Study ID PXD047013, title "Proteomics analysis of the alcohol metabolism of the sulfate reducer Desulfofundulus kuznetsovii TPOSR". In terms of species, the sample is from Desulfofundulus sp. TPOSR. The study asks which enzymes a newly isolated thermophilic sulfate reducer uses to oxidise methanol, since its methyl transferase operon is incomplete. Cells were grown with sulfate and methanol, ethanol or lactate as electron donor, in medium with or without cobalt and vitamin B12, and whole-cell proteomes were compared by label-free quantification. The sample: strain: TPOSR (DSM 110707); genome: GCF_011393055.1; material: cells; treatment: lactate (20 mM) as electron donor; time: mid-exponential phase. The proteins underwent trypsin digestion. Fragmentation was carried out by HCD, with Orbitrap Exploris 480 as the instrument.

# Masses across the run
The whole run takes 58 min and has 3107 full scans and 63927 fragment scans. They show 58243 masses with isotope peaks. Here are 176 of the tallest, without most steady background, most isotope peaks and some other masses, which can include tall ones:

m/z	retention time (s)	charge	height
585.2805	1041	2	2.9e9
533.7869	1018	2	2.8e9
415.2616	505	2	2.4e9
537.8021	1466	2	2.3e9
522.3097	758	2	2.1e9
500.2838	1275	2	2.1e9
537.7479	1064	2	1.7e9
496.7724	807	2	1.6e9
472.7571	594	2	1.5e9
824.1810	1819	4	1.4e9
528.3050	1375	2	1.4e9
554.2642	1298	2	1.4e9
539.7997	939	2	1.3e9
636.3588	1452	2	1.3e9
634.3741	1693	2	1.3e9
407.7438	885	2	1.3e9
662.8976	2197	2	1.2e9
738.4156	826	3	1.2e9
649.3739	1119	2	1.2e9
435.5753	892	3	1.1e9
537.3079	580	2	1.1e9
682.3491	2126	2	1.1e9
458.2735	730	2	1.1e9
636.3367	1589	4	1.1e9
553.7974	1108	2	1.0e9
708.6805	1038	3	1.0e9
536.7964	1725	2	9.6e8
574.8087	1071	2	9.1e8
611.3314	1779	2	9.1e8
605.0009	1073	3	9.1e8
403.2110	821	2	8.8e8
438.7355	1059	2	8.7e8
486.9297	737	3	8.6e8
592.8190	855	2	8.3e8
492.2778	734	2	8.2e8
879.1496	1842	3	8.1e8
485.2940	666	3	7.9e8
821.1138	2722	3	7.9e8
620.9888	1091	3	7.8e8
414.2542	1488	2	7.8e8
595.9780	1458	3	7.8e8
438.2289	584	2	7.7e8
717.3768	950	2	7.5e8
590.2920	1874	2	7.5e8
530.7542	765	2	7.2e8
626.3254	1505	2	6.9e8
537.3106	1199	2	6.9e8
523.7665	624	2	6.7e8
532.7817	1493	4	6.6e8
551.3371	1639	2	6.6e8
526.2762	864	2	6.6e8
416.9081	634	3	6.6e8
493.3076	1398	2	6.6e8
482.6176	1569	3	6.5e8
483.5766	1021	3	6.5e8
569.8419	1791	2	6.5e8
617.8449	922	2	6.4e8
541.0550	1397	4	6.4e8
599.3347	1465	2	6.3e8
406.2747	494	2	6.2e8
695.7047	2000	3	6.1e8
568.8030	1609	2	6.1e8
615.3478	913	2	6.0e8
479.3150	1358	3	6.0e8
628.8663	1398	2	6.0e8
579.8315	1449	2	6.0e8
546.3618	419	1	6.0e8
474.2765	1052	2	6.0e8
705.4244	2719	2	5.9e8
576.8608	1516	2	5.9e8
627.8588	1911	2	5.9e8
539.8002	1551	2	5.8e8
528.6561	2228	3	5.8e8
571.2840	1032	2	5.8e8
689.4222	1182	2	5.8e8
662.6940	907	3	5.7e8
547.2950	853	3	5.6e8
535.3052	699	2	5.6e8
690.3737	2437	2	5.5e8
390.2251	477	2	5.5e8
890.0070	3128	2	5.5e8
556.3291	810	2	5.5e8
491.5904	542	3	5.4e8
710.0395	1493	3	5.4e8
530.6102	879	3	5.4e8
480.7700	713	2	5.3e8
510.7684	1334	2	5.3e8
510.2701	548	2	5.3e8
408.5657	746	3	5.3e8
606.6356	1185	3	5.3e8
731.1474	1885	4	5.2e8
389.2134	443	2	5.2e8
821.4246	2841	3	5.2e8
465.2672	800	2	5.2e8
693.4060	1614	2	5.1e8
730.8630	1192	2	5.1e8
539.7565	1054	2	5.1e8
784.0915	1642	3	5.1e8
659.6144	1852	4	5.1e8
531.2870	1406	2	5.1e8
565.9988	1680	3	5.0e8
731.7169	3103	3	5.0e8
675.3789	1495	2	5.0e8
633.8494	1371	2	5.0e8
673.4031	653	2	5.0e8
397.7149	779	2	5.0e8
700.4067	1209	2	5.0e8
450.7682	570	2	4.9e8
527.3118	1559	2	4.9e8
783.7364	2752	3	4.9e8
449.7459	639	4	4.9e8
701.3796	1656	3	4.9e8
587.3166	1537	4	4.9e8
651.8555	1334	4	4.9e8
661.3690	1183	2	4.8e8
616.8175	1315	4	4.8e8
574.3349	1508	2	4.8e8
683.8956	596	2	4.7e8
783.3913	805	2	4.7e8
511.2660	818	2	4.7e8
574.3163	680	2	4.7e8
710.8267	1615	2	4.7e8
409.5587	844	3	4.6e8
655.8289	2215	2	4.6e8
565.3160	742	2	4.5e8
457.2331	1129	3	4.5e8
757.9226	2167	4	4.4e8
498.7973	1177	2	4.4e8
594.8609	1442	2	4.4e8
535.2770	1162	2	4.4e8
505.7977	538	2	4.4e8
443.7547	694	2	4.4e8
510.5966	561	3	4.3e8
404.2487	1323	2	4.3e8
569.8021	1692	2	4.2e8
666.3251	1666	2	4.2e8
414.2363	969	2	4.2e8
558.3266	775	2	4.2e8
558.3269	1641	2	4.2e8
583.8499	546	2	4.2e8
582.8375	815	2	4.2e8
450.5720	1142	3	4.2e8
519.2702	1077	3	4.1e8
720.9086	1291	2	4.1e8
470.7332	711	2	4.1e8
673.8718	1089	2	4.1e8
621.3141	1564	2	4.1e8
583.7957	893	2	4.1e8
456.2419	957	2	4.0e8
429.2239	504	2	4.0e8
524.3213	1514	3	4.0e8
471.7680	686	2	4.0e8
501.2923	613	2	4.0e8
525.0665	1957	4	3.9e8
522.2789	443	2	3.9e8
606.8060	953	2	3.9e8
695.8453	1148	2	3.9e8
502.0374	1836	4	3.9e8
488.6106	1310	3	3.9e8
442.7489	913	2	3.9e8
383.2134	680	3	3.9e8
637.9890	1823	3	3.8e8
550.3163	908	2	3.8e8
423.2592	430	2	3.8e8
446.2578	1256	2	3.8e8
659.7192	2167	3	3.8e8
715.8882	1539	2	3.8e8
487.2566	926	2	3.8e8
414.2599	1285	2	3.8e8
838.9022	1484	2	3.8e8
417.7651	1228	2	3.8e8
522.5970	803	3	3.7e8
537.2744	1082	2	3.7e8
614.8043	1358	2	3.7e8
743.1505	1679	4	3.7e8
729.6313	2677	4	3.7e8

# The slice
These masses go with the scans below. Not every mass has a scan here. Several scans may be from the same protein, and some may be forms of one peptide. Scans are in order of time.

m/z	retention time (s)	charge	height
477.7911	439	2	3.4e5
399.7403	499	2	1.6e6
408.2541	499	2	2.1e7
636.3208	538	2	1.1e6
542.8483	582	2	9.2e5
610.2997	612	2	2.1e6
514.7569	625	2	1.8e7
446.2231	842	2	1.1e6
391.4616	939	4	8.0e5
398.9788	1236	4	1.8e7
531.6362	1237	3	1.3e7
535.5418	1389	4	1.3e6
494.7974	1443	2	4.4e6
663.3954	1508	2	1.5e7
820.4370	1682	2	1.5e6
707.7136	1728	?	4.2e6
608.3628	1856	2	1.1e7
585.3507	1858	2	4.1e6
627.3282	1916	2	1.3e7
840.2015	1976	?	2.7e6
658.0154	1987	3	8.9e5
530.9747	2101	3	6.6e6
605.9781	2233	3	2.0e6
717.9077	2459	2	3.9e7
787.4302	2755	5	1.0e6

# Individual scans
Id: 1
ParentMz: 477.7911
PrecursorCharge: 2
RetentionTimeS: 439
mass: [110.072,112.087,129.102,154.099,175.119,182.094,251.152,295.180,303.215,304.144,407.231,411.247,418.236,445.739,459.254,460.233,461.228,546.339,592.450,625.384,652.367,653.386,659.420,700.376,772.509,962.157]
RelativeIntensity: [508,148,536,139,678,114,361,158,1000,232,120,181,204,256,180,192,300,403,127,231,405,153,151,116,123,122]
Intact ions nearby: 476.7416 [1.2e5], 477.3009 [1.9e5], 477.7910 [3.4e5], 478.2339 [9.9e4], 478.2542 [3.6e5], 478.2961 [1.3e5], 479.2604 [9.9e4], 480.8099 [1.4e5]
Annotated peaks:
303.215: y_2
175.119: y_1
652.367: b_6
546.339: y_4
418.236: y_3
659.420: y_5
112.087: Imm-R-NH3
772.509: y_6
Hits:
  (pyro)-QALIKDKR, 99%
From: Septum site-determining protein MinD (SAMN02745219_01489, A0A1M6FJB3, Desulfofundulus thermosubterraneus)

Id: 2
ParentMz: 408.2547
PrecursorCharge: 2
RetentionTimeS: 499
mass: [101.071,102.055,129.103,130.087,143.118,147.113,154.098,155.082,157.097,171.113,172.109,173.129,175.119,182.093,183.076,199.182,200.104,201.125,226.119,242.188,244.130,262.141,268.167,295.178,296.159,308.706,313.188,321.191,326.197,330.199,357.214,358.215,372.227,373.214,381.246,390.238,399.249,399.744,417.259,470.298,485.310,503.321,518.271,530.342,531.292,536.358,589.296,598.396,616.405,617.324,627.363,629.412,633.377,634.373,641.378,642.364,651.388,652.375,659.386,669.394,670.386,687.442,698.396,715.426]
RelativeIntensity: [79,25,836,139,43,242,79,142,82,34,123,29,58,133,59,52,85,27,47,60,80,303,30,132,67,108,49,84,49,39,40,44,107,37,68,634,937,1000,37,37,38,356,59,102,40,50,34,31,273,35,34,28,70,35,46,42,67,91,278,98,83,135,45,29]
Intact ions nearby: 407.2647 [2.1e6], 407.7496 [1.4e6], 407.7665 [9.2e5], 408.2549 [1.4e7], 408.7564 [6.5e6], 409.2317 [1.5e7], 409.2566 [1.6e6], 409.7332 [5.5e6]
Annotated peaks:
399.744: precursor-NH3++
399.249: precursor-H2O++
129.103: y_1-H2O
390.238: y_3
503.321: y_4
262.141: y_2
616.405: y_5
147.113: y_1
130.087: y_1-NH3
687.442: y_6
182.093: b_2-H2O
295.178: b_3-H2O
172.109: a_2
308.706: y_5++
372.227: y_3-H2O
669.394: b_6
652.375: b_6-NH3
200.104: b_2
244.130: y_2-H2O
101.071: a_1
296.159: b_3-NH3
651.388: b_6-H2O
242.188: int. IK
183.076: b_2-NH3
536.358: b_5-H2O
326.197: b_6-H2O++
313.188: b_3
357.214: int. IKD
485.310: y_4-H2O
373.214: y_3-NH3
470.298: int. LIKD
598.396: y_5-H2O
Hits:
  QALIKDK, 99%
From: Septum site-determining protein MinD (SAMN02745219_01489, A0A1M6FJB3, Desulfofundulus thermosubterraneus)

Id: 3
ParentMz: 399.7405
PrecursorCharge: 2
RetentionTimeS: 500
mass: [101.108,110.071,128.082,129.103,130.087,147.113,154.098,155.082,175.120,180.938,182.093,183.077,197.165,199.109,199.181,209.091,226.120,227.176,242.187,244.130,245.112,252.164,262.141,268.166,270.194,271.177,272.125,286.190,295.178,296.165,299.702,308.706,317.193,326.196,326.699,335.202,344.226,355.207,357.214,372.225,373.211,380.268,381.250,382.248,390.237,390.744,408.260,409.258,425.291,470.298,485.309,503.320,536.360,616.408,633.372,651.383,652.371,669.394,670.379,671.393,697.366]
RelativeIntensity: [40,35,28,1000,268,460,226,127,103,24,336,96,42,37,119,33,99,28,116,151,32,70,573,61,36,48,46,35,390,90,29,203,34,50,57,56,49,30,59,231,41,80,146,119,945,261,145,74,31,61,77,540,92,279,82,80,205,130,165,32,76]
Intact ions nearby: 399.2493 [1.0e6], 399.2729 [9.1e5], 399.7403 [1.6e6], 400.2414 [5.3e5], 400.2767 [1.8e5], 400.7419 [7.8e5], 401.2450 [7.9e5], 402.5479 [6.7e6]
Relative to scan 2, the neutral mass is about 17.03 Da lighter. Shared peaks include that scan's y_1, y_2, y_3, y_4, y_5 and y_5++. Moved by the same mass: that scan's b_2 to 183.077, b_3 to 296.165, b_6 to 652.371.
Annotated peaks:
129.103: y_1-H2O
390.237: y_3
262.141: y_2
503.320: y_4
147.113: y_1
616.408: y_5
130.087: y_1-NH3
372.225: y_3-H2O
652.371: b_6
308.706: y_5++
244.130: y_2-H2O
155.082: a_2
199.181: int. LI-CO
242.187: int. IK
183.077: b_2
296.165: b_3
485.309: y_4-H2O
252.164: y_4++
470.298: int. LIKD
268.166: a_3
357.214: int. IKD
344.226: y_6++
373.211: y_3-NH3
101.108: Imm-K
245.112: y_2-NH3
299.702: y_5-H2O++
227.176: int. LI
Hits:
  (pyro)-QALIKDK, 99%
From: Septum site-determining protein MinD (SAMN02745219_01489, A0A1M6FJB3, Desulfofundulus thermosubterraneus)

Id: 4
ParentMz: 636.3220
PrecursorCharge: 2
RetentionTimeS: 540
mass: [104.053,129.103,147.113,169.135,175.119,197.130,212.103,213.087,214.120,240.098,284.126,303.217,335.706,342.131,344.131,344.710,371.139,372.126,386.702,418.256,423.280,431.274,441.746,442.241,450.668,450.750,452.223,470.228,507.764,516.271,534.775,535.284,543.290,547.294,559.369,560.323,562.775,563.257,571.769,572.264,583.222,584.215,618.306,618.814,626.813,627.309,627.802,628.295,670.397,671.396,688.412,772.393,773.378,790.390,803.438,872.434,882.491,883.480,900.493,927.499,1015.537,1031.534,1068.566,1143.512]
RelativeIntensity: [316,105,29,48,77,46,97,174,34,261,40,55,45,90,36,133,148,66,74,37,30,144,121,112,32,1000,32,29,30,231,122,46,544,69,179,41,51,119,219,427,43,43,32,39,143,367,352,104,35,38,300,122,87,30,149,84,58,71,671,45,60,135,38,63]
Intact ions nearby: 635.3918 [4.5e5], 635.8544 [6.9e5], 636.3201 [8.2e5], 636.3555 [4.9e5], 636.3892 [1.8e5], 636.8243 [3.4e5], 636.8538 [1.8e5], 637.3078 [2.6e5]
Annotated peaks:
543.290: y_9++
627.309: precursor-H2O++
627.802: precursor-NH3++
534.775: y_9-NH3++
872.434: y_7-NH3
175.119: y_1
547.294: y_4
284.126: b_3
1068.566: y_9-NH3
418.256: y_3
790.390: y_6
Hits:
  GEPVVQDERSR, 99%
From: Septum site-determining protein MinD (SAMN02745219_01489, A0A1M6FJB3, Desulfofundulus thermosubterraneus)

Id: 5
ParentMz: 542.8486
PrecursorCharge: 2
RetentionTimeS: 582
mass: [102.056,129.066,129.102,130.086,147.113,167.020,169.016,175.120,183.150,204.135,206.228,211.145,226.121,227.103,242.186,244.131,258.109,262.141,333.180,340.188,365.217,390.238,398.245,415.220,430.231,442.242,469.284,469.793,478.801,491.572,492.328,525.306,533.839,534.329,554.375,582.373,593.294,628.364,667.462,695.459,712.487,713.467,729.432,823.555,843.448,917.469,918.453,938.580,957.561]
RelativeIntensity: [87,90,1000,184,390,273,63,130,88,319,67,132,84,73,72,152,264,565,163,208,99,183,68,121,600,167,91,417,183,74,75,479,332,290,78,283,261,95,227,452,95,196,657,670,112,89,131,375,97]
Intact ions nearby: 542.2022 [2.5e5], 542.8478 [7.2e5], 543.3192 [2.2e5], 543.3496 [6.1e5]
Relative to scan 2, the neutral mass is about 269.19 Da heavier. The peaks in common include scan 2's y_1, y_2 and y_3. Moved by the same mass: scan 2's b_2 to 469.284 (b_4 here), b_3 to 582.373 (b_5 here), b_6 to 938.580 (b_8 here).
Annotated peaks:
129.102: y_1-H2O
823.555: b_7
262.141: y_2
695.459: b_6
469.793: b_8++
147.113: y_1
938.580: b_8
533.839: precursor-H2O++
534.329: precursor-NH3++
582.373: b_5
667.462: a_6
130.086: y_1-NH3
390.238: y_3
244.131: y_2-H2O
469.284: b_4
554.375: a_5
Hits:
  LRQALIKDK, 99%
From: Septum site-determining protein MinD (SAMN02745219_01489, A0A1M6FJB3, Desulfofundulus thermosubterraneus)

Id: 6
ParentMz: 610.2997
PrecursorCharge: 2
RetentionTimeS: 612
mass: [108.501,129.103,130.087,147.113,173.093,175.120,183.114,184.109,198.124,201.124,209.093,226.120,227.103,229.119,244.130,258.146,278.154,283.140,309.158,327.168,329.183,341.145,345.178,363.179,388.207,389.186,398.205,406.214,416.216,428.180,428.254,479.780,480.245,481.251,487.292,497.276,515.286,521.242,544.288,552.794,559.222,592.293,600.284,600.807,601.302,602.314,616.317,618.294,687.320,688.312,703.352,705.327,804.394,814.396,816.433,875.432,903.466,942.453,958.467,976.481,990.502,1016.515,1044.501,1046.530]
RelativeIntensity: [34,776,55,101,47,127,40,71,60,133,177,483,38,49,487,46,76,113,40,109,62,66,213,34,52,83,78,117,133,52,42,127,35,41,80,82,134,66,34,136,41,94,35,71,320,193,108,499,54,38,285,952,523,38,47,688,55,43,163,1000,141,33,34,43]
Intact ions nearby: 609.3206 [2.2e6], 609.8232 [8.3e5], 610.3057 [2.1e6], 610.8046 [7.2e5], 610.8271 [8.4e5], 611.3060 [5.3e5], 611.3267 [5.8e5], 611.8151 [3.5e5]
Annotated peaks:
976.481: y_9
705.327: y_6
129.103: y_1-H2O
875.432: y_8
804.394: y_7
618.294: y_5
244.130: b_2
226.120: b_2-H2O
601.302: precursor-H2O++
345.178: b_3
602.314: b_6
958.467: y_9-H2O
552.794: y_10++
515.286: b_5
416.216: b_4
406.214: y_3
327.168: b_3-H2O
147.113: y_1
389.186: y_3-NH3
497.276: b_5-H2O
487.292: a_5
398.205: b_4-H2O
278.154: y_2
341.145: int. PDQ
521.242: y_4
130.087: y_1-NH3
687.320: y_6-H2O
428.180: int. SPDQ
173.093: int. TA
258.146: b_5++
942.453: b_9
227.103: b_2-NH3
814.396: b_8
600.284: y_5-H2O
Hits:
  DKTAVSPDQMK, 90%
From: Septum site-determining protein MinD (SAMN02745219_01489, A0A1M6FJB3, Desulfofundulus thermosubterraneus)

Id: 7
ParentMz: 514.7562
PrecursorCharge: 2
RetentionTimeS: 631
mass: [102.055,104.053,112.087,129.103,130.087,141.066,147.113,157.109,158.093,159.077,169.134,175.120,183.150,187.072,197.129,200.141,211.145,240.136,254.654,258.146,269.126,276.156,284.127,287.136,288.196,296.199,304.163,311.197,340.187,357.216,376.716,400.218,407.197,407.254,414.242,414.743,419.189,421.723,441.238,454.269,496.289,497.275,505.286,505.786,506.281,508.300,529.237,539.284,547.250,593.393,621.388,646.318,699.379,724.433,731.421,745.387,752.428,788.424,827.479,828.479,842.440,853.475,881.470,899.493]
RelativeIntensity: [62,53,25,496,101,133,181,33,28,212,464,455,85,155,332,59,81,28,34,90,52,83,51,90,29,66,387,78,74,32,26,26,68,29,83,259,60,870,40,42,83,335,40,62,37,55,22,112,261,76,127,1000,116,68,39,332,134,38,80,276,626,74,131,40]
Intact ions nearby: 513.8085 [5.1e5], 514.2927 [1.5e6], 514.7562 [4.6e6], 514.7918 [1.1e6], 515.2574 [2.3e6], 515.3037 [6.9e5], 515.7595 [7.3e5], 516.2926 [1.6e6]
Relative to scan 4, this peptide measures about 243.13 Da lighter. Recurring here: scan 4's b_3 and y_1. Shifted by that mass, divided by the ion's charge: scan 4's y_4 to 304.163 (y_2 here), y_6 to 547.250 (y_4 here), y_9++ to 421.723 (y_7++ here).
Annotated peaks:
646.318: y_5
421.723: y_7++
842.440: y_7
169.134: int. PV-CO
175.120: y_1
304.163: y_2
197.129: int. PV
745.387: y_6
547.250: y_4
159.077: a_2
187.072: b_2
539.284: int. PVVQD
287.136: y_2-NH3
296.199: int. PVV
102.055: Imm-E
419.189: y_3
284.127: b_3
157.109: y_1-H2O
158.093: y_1-NH3
112.087: Imm-R-NH3
529.237: y_4-H2O
Hits:
  GEPVVQDER, 99%
From: Septum site-determining protein MinD (SAMN02745219_01489, A0A1M6FJB3, Desulfofundulus thermosubterraneus)
Another precursor seems to contribute: RLHTIMEK (2+), giving y_1 147.113, y_2 276.156, y_3 407.197, b_3 407.254, b_4 508.300, b_5 621.388, b_6 752.428, b_7 881.470

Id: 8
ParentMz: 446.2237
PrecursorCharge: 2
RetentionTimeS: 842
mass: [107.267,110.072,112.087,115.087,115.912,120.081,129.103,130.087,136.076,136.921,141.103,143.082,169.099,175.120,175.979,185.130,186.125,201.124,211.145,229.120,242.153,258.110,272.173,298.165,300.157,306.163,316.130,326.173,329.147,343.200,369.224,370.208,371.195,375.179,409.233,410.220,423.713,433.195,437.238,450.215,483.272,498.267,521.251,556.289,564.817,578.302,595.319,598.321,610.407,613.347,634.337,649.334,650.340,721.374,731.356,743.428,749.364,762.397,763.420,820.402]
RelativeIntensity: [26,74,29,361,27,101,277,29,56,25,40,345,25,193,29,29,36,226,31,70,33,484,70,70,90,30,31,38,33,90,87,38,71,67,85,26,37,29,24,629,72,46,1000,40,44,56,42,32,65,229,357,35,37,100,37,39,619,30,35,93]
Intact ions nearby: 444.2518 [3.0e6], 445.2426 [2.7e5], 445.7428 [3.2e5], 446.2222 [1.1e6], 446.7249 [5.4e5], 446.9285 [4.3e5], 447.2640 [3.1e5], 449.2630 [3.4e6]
Annotated peaks:
521.251: y_5
450.215: y_4
749.364: y_7
258.110: b_3
115.087: a_2
634.337: y_6
143.082: b_2
201.124: int. DL-CO
175.120: y_1
820.402: y_8
343.200: a_4
300.157: int. ADL
371.195: b_4
229.120: int. DL
731.356: y_7-H2O
242.153: int. LAG
306.163: y_2
185.130: int. LA
112.087: Imm-R-NH3
Hits:
  AADLAGSMR, 99%
From: Hydrogenase iron-sulfur subunit (GFC01_12505, A0A6N7ISM8, Desulfofundulus thermobenzoicus)

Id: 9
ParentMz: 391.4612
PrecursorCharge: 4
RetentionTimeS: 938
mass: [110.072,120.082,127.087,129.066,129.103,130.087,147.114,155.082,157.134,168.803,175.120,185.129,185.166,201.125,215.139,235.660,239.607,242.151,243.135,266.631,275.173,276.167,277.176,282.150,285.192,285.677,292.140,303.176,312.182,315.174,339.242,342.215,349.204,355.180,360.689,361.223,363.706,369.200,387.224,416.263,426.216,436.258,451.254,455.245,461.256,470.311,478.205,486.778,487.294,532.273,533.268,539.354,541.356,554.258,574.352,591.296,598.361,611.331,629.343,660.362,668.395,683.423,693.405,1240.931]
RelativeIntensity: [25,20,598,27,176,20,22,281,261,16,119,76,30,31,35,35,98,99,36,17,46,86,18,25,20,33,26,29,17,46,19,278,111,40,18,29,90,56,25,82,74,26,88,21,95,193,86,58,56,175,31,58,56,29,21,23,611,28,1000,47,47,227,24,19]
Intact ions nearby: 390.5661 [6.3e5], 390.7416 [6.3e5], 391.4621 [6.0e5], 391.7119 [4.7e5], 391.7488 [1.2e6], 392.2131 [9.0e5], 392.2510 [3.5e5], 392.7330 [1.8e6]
Annotated peaks:
127.087: a_2
155.082: b_2
532.273: y_4
175.120: y_1
242.151: int. LAG
239.607: b_5++
451.254: y_8++
478.205: b_5
486.778: y_9++
369.200: y_3
660.362: y_5
292.140: b_3
110.072: Imm-H
387.224: y_6++
591.296: b_6
266.631: y_4++
312.182: y_2
Hits:
  PGHADLAGALKYGHR, 99%
From: Chorismate synthase (aroC, A0A1M6GF16, Desulfofundulus thermosubterraneus)

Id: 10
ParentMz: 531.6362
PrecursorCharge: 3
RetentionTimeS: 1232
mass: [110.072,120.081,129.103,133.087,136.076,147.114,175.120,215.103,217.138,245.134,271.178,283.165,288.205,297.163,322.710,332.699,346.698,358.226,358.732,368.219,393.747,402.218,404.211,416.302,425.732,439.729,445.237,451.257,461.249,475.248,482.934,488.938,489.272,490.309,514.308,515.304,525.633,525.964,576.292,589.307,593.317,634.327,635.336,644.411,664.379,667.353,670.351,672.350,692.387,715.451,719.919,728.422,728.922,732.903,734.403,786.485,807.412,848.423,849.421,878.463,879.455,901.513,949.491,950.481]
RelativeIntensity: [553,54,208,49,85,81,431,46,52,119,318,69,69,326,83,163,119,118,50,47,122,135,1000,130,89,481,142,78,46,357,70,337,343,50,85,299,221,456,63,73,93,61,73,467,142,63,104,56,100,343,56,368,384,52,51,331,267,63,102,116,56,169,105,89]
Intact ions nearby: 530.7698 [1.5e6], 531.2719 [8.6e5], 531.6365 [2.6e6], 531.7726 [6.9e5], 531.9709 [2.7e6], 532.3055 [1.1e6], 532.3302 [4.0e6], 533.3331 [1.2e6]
Annotated peaks:
404.211: b_7++
110.072: Imm-H
439.729: b_8++
644.411: y_5
525.964: precursor-NH3+++
728.922: y_13++ iso1
728.422: y_13++
475.248: b_9++
715.451: y_6
786.485: y_7
297.163: b_5++
807.412: b_7
525.633: precursor-H2O+++
129.103: y_1-H2O
901.513: y_8
416.302: y_3
393.747: y_7++
346.698: b_6++
358.226: y_6++
949.491: b_9
692.387: b_6
593.317: b_5
322.710: y_5++
147.114: y_1
451.257: y_8++
589.307: b_11++
667.353: b_12++
576.292: b_5-NH3
215.103: int. VD
Hits:
  HGRLEVDAALDRLK, 99%
From: PurE domain-containing protein (SAMN02745219_01154, A0A1M6E987, Desulfofundulus thermosubterraneus)

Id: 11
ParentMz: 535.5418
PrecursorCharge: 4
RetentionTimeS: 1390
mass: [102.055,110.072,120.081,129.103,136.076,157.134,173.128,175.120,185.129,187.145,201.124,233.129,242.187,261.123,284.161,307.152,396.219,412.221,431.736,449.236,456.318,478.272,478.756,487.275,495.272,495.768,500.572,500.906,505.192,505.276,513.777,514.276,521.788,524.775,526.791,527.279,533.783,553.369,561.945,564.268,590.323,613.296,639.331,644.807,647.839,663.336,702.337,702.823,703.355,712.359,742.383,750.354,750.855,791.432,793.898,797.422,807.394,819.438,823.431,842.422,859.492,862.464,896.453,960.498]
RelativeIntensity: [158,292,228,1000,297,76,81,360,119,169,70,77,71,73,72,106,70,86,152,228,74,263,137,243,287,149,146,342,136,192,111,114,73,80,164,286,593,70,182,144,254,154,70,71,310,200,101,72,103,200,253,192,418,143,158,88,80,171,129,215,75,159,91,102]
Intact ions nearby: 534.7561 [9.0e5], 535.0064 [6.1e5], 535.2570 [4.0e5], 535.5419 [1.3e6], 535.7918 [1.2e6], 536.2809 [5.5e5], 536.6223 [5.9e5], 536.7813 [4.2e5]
Annotated peaks:
533.783: y_9++
175.120: y_1
647.839: y_11++
136.076: Imm-Y
110.072: Imm-H
590.323: y_10++
120.081: Imm-F
449.236: y_3
842.422: y_14++
663.336: y_5
712.359: y_12++
505.276: y_8++
561.945: y_14+++
862.464: y_7
102.055: Imm-E
793.898: y_13++
431.736: y_7++
564.268: y_4
791.432: y_6
505.192: int. PYED
703.355: y_12-H2O++
960.498: b_8
524.775: y_9-H2O++
233.129: int. PY-CO
456.318: b_4
261.123: int. PY
242.187: b_2
396.219: y_6++
553.369: b_5
639.331: b_11++
Hits:
  LKTLPYEDLGFAKVDHHR, 99%
From: PurE domain-containing protein (SAMN02745219_01154, A0A1M6E987, Desulfofundulus thermosubterraneus)

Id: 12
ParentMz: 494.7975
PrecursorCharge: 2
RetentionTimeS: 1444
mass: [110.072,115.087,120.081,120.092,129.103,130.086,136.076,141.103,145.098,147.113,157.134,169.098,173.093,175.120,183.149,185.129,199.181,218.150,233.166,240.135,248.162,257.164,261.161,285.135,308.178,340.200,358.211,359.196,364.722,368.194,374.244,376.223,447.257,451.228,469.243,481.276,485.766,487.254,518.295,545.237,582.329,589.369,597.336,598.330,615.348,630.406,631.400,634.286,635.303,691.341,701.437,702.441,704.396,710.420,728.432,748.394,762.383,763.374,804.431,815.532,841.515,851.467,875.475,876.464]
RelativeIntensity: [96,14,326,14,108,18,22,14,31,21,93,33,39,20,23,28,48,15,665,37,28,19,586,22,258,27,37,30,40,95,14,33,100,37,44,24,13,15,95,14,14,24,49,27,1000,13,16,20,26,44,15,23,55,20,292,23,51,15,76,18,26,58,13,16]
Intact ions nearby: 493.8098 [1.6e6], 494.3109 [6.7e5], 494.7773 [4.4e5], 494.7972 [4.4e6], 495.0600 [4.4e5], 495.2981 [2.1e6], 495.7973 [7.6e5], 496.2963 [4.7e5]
Annotated peaks:
615.348: y_6
233.166: a_2
261.161: b_2
120.081: Imm-F
728.432: y_7
308.178: y_6++
129.103: y_1-H2O
447.257: y_4
518.295: y_5
368.194: int. PAAQ
597.336: y_6-H2O
469.243: int. PAAQT
364.722: y_7++
240.135: int. PAA
358.211: y_3-H2O
169.098: int. PA
376.223: y_3
359.196: y_3-NH3
248.162: y_2
841.515: y_8
147.113: y_1
710.420: y_7-H2O
130.086: y_1-NH3
141.103: int. PA-CO
374.244: b_3
Hits:
  FLLPAAQTK, 99%
From: Septum site-determining protein MinD (SAMN02745219_01489, A0A1M6FJB3, Desulfofundulus thermosubterraneus)

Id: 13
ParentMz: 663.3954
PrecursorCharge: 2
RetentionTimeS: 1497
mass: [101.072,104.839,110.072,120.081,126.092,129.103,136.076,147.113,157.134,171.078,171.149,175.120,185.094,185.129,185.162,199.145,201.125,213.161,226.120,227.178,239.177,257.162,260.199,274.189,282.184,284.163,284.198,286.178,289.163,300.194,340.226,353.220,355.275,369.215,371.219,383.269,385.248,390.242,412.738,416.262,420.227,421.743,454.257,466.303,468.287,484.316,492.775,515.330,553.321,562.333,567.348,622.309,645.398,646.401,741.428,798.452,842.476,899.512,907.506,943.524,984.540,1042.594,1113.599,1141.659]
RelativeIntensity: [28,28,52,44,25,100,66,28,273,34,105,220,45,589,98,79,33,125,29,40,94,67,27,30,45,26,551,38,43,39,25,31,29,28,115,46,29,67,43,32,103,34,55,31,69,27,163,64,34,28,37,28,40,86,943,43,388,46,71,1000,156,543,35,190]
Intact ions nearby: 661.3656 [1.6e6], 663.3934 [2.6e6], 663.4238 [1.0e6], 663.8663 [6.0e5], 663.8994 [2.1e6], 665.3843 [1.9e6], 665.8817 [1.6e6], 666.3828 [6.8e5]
Annotated peaks:
943.524: y_9
741.428: y_7
185.129: b_2
284.198: b_3
1042.594: y_10
842.476: y_8
157.134: a_2
175.120: y_1
1141.659: y_11
213.161: int. IV
371.219: y_7++
171.149: int. VV-CO
199.145: int. VV
257.162: y_2-NH3
515.330: y_5
383.269: b_4
282.184: int. VVT-H2O
412.738: y_8-H2O++
300.194: int. VVT
567.348: b_6-H2O
421.743: y_8++
201.125: int. VT
416.262: y_4
466.303: b_5-H2O
274.189: y_2
562.333: y_11-H2O++
484.316: b_5
Hits:
  AIVVTTPEVAAVR, 99%
From: Septum site-determining protein MinD (SAMN02745219_01489, A0A1M6FJB3, Desulfofundulus thermosubterraneus)

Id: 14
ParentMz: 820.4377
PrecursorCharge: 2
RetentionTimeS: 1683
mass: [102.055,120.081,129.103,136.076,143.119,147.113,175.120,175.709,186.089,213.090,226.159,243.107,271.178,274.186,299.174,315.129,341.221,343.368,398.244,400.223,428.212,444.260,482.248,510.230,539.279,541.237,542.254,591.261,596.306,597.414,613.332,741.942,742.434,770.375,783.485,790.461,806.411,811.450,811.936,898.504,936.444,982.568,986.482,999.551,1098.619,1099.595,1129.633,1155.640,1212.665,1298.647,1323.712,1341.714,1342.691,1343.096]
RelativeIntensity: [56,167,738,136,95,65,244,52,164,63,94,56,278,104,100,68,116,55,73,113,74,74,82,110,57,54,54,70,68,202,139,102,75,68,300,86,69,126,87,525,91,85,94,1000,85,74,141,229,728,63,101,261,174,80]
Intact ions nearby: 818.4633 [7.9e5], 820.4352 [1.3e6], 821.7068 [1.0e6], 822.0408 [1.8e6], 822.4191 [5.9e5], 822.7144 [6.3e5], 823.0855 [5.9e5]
Annotated peaks:
999.551: y_9
1212.665: y_12
898.504: y_8
783.485: y_7
271.178: a_4
1341.714: y_13
175.120: y_1
1155.640: y_11
597.414: y_5
186.089: b_3
400.223: a_5
274.186: y_2
1323.712: y_13-H2O
299.174: b_4
811.936: precursor-NH3++
1098.619: y_10
428.212: b_5
102.055: Imm-E
542.254: b_7
Hits:
  AGGLEGGVTN(deam)GEPLIVR, 99%
From: Chorismate synthase (aroC, A0A1M6GF16, Desulfofundulus thermosubterraneus)

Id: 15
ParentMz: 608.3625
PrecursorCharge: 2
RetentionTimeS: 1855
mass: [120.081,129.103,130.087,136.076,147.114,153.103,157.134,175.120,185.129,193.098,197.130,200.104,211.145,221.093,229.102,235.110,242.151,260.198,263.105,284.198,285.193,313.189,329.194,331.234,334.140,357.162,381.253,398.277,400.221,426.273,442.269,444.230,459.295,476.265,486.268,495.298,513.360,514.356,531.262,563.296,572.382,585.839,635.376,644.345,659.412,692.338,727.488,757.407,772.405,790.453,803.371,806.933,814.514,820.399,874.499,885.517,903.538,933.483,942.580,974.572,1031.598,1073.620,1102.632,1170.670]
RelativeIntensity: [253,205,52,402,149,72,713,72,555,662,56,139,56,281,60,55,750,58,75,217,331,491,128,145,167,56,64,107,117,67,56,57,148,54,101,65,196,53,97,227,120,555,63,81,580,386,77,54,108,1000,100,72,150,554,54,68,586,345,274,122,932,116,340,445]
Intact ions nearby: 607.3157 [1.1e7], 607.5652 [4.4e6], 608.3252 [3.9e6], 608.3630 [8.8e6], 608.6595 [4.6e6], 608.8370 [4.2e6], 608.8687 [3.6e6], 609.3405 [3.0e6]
Annotated peaks:
790.453: y_7
1031.598: y_10
242.151: b_3
157.134: a_2
903.538: y_8
659.412: y_6
185.129: b_2
313.189: b_4
1102.632: y_11
285.193: a_4
129.103: y_1-H2O
147.114: y_1
459.295: y_4
331.234: y_3
200.104: int. QA
974.572: y_9
572.382: y_5
400.221: int. SIQA
398.277: a_5
644.345: b_7
426.273: b_5
260.198: y_2
442.269: y_4-NH3
130.087: y_1-NH3
Hits:
  LAGALMSIQAIK, 99%
From: Chorismate synthase (aroC, A0A1M6GF16, Desulfofundulus thermosubterraneus)

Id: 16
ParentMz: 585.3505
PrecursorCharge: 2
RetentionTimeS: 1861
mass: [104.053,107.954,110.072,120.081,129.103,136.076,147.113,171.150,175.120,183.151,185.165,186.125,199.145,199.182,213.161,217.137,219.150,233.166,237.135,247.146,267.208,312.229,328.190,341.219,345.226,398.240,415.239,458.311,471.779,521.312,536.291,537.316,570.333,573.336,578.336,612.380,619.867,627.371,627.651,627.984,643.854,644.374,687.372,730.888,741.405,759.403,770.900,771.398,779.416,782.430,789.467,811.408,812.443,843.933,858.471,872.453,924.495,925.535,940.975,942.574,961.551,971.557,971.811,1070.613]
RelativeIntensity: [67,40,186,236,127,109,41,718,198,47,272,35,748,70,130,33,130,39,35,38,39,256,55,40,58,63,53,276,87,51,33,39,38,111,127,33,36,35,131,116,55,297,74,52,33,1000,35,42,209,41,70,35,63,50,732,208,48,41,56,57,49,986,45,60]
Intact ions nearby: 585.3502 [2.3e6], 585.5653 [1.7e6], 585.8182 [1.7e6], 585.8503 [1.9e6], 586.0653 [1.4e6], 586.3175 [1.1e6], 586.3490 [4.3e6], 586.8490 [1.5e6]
Annotated peaks:
759.403: y_7
971.557: y_9
199.145: b_2
858.471: y_8
171.150: a_2
644.374: y_6
458.311: y_4
185.165: int. VL-CO
312.229: b_3
175.120: y_1
213.161: int. VL
573.336: y_5
345.226: y_3
328.190: int. LVD
Hits:
  VVLVDADIGLR, 99%
From: Septum site-determining protein MinD (SAMN02745219_01489, A0A1M6FJB3, Desulfofundulus thermosubterraneus)

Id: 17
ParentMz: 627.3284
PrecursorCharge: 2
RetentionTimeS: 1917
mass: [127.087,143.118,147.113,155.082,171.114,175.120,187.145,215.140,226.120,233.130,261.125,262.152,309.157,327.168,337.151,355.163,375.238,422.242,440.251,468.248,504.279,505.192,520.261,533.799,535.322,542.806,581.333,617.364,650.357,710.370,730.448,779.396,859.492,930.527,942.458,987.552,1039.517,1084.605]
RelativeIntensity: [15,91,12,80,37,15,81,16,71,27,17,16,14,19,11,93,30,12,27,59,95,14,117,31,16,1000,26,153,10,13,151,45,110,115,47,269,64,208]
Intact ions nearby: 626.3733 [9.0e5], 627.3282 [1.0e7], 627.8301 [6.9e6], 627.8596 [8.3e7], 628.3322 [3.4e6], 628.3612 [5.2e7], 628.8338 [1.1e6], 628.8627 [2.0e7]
Annotated peaks:
520.261: y_9++
187.145: a_2
1039.517: y_9
942.458: y_8
779.396: y_7
215.140: b_2
535.322: y_5
422.242: y_4
147.113: y_1
650.357: y_6
Hits:
  TLPYEDLGFAK, 90%
From: PurE domain-containing protein (SAMN02745219_01154, A0A1M6E987, Desulfofundulus thermosubterraneus)

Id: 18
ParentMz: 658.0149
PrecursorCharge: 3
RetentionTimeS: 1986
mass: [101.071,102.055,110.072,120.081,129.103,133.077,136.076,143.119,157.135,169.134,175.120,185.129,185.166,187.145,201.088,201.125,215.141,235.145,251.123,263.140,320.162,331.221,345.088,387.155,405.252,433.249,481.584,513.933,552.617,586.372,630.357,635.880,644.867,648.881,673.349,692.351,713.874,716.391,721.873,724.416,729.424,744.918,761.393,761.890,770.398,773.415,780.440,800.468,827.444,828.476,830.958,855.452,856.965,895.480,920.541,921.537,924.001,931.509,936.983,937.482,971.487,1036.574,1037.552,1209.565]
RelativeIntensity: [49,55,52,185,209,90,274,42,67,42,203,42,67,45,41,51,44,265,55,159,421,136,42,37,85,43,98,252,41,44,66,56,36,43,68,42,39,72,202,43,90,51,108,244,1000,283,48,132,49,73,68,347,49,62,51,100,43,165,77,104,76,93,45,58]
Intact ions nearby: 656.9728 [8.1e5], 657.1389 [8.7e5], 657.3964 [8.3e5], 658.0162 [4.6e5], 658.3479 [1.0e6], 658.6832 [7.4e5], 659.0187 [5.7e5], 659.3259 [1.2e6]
Annotated peaks:
770.398: y_13++
320.162: b_3
855.452: y_15++
136.076: Imm-Y
235.145: a_2
761.890: y_13-NH3++
175.120: y_1
721.873: y_12++
263.140: b_2
331.221: y_2
761.393: y_13-H2O++
937.482: y_16++ iso1
405.252: a_4
936.983: y_16++
673.349: y_11++
110.072: Imm-H
433.249: b_4
Hits:
  VYGLPPGLGSYVHWDRR, 99%
From: Chorismate synthase (aroC, A0A1M6GF16, Desulfofundulus thermosubterraneus)

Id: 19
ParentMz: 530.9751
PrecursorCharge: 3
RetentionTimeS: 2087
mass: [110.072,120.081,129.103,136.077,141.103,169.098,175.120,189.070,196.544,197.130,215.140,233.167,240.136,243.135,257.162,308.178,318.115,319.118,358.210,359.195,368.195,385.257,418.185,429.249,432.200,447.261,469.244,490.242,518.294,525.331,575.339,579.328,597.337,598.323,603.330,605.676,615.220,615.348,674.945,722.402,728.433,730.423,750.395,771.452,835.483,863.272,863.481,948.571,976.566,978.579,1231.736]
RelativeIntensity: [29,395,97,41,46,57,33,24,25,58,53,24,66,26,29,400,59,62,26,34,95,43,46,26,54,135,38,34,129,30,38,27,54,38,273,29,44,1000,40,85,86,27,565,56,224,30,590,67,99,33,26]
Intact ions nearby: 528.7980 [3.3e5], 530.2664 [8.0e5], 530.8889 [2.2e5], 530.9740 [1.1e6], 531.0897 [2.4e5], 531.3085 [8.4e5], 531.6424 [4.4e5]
Relative to scan 12, this peptide measures about 602.32 Da heavier. Shared peaks include that scan's y_4, y_5, y_6, y_6++ and y_7. Shifted by that mass: that scan's b_2 to 863.481 (b_7 here), b_3 to 976.566 (b_8 here).
Annotated peaks:
615.348: y_6
863.481: b_7
750.395: b_6
308.178: y_6++
120.081: Imm-F
603.330: b_5
835.483: a_7
447.261: y_4
518.294: y_5
976.566: b_8
129.103: y_1-H2O
368.195: int. PAAQ
728.433: y_7
722.402: a_6
948.571: a_8
240.136: int. PAA
169.098: int. PA
597.337: y_6-H2O
141.103: int. PA-CO
469.244: int. PAAQT
598.323: y_6-NH3
490.242: b_4
359.195: y_3-NH3
429.249: y_4-H2O
358.210: y_3-H2O
Hits:
  RFEGLFLLPAAQTK, 99%
From: Septum site-determining protein MinD (SAMN02745219_01489, A0A1M6FJB3, Desulfofundulus thermosubterraneus)

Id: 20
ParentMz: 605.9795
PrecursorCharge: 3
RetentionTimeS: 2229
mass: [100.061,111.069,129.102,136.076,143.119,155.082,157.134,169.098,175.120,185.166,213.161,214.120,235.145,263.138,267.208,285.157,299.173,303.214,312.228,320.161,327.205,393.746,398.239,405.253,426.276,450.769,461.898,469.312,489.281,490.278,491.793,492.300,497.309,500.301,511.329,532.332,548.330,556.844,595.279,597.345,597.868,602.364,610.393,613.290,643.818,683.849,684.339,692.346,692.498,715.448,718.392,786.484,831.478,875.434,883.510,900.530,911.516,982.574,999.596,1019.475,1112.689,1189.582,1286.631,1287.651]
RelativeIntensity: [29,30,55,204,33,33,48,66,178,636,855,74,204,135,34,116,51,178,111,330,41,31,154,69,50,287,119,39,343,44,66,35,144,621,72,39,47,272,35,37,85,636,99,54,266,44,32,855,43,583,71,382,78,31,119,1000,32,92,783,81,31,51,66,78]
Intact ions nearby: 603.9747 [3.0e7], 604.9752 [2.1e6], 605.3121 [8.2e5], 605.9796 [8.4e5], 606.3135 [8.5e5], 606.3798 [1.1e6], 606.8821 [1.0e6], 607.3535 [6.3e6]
Relative to scan 18, this peptide measures about 156.11 Da lighter. Recurring here: that scan's b_2, b_3 and y_1. Moved by the same mass, divided by the ion's charge: that scan's y_12++ to 643.818 (y_11++ here), y_13++ to 692.346 (y_12++ here).
Annotated peaks:
692.346: y_12++
320.161: b_3
643.818: y_11++
235.145: a_2
136.076: Imm-Y
175.120: y_1
263.138: b_2
1019.475: y_8
1286.631: y_11
613.290: y_4
1189.582: y_10
595.279: y_4-H2O
Hits:
  VYGLPPGLGSYVHWDR, 99%
From: Chorismate synthase (aroC, A0A1M6GF16, Desulfofundulus thermosubterraneus)

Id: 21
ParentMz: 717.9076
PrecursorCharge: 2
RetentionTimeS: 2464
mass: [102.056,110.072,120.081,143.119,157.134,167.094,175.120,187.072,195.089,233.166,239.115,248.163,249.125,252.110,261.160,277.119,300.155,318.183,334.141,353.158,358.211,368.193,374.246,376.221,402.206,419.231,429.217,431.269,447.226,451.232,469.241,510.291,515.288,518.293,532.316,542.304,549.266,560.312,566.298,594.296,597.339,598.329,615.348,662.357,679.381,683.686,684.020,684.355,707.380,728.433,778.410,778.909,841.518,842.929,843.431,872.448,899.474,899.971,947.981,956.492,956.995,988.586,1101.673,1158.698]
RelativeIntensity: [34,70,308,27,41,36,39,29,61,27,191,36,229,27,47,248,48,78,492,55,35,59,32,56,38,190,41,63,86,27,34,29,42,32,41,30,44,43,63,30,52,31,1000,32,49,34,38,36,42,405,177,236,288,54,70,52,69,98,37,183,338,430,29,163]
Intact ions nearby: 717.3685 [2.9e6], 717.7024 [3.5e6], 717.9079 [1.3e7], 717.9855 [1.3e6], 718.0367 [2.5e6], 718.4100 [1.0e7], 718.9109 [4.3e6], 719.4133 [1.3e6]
Relative to scan 19, this peptide measures about 156.10 Da lighter. The peaks in common include that scan's y_5, y_6 and y_7. Moved by the same mass: scan 19's b_4 to 334.141 (b_3 here), b_5 to 447.226 (b_4 here), b_6 to 594.296 (b_5 here), b_7 to 707.380 (b_6 here).
Annotated peaks:
615.348: y_6
334.141: b_3
988.586: y_9
728.433: y_7
120.081: Imm-F
841.518: y_8
277.119: b_2
249.125: a_2
419.231: a_4
1158.698: y_11
447.226: b_4
318.183: int. GLF
431.269: int. GLFL
566.298: a_5
368.193: int. PAAQ
376.221: y_3
597.339: y_6-H2O
679.381: a_6
300.155: int. EGL
261.160: int. LF
707.380: b_6
429.217: b_4-H2O
248.163: y_2
358.211: y_3-H2O
102.056: Imm-E
469.241: int. PAAQT
374.246: int. LFL
518.293: y_5
594.296: b_5
1101.673: y_10
187.072: int. EG
233.166: int. LF-CO
Hits:
  FEGLFLLPAAQTK, 99%
From: Septum site-determining protein MinD (SAMN02745219_01489, A0A1M6FJB3, Desulfofundulus thermosubterraneus)

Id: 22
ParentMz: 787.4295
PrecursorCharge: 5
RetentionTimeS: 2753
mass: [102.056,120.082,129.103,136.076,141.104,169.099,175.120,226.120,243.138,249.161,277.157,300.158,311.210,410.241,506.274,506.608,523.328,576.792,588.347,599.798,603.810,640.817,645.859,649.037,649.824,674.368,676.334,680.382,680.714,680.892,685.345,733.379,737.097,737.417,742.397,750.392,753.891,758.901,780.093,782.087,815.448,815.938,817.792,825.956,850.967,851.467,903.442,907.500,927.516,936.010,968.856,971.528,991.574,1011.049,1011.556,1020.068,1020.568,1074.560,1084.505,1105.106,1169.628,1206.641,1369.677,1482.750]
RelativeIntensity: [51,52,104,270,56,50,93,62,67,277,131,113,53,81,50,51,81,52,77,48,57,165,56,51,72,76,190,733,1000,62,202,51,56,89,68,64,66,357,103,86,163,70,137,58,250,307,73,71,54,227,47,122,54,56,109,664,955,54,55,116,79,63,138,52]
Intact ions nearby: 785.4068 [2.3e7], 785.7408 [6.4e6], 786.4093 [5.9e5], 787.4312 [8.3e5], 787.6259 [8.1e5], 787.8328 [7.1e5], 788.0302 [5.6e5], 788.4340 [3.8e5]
Annotated peaks:
680.714: y_18+++ iso1
1020.568: y_18++ iso1
680.382: y_18+++
1020.068: y_18++
758.901: y_12++
851.467: y_14++ iso1
249.161: a_2
136.076: Imm-Y
850.967: y_14++
936.010: y_16++
685.345: b_14++
676.334: b_14-H2O++
640.817: b_13-H2O++
815.448: y_13++
1369.677: b_14
817.792: y_22+++
277.157: b_2
971.528: y_17++
1105.106: y_20++
300.158: int. IEG
1011.556: y_18-NH3++
780.093: y_21+++
175.120: y_1
410.241: int. PAGLA
523.328: int. PAGLAL
1169.628: y_21++
588.347: y_9++
649.824: b_13++
907.500: y_15++
750.392: y_12-NH3++
226.120: int. GPA
1011.049: y_18-H2O++
141.104: int. PA-CO
645.859: y_10++
1084.505: b_11
927.516: y_16-NH3++
1482.750: b_15
506.608: y_12+++ iso1
102.056: Imm-E
506.274: y_12+++
169.099: int. PA
Hits:
  YLTAGESHGPALTAIIEGLPAGLALPEDYVNRQLARR, 90%
From: Chorismate synthase (aroC, A0A1M6GF16, Desulfofundulus thermosubterraneus)

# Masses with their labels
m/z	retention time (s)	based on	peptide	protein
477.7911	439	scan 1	(pyro)-QALIKDKR	Septum site-determining protein MinD (A0A1M6FJB3)
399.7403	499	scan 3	(pyro)-QALIKDK	Septum site-determining protein MinD (A0A1M6FJB3)
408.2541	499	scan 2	QALIKDK	Septum site-determining protein MinD (A0A1M6FJB3)
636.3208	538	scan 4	GEPVVQDERSR	Septum site-determining protein MinD (A0A1M6FJB3)
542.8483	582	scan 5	LRQALIKDK	Septum site-determining protein MinD (A0A1M6FJB3)
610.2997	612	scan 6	DKTAVSPDQMK	Septum site-determining protein MinD (A0A1M6FJB3)
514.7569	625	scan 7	GEPVVQDER	Septum site-determining protein MinD (A0A1M6FJB3)
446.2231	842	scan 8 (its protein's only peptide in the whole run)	AADLAGSMR	Hydrogenase iron-sulfur subunit (A0A6N7ISM8) (rests on one peptide)
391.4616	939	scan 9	PGHADLAGALKYGHR	aroC
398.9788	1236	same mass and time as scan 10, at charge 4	HGRLEVDAALDRLK	PurE domain-containing protein (A0A1M6E987)
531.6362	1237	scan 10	HGRLEVDAALDRLK	PurE domain-containing protein (A0A1M6E987)
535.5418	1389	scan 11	LKTLPYEDLGFAKVDHHR	PurE domain-containing protein (A0A1M6E987)
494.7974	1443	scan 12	FLLPAAQTK	Septum site-determining protein MinD (A0A1M6FJB3)
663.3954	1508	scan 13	AIVVTTPEVAAVR	Septum site-determining protein MinD (A0A1M6FJB3)
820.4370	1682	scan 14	AGGLEGGVTN(deam)GEPLIVR	aroC
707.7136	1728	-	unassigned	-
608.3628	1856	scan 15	LAGALMSIQAIK	aroC
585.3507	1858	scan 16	VVLVDADIGLR	Septum site-determining protein MinD (A0A1M6FJB3)
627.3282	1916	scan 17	TLPYEDLGFAK	PurE domain-containing protein (A0A1M6E987)
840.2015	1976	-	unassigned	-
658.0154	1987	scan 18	VYGLPPGLGSYVHWDRR	aroC
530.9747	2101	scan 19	RFEGLFLLPAAQTK	Septum site-determining protein MinD (A0A1M6FJB3)
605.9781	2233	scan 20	VYGLPPGLGSYVHWDR	aroC
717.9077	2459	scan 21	FEGLFLLPAAQTK	Septum site-determining protein MinD (A0A1M6FJB3)
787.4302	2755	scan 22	YLTAGESHGPALTAIIEGLPAGLALPEDYVNRQLARR	aroC

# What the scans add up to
- Scans 1, 2, 3, 4, 5, 6, 7, 12, 13, 16, 19 and 21: 11 peptides of Septum site-determining protein MinD (SAMN02745219_01489, A0A1M6FJB3, Desulfofundulus thermosubterraneus). These scans cover residues 34-44, 70-103, 138-150 and 215-225 of its 264 residues.
- Scans 9, 14, 15, 18, 20 and 22: 6 peptides of Chorismate synthase (aroC, A0A1M6GF16, Desulfofundulus thermosubterraneus). These scans cover residues 4-40, 107-121, 281-297, 302-313 and 350-366 of its 449 residues.
- Scans 10, 11 and 17: 3 peptides of PurE domain-containing protein (SAMN02745219_01154, A0A1M6E987, Desulfofundulus thermosubterraneus). These scans cover residues 15-44 of its 253 residues.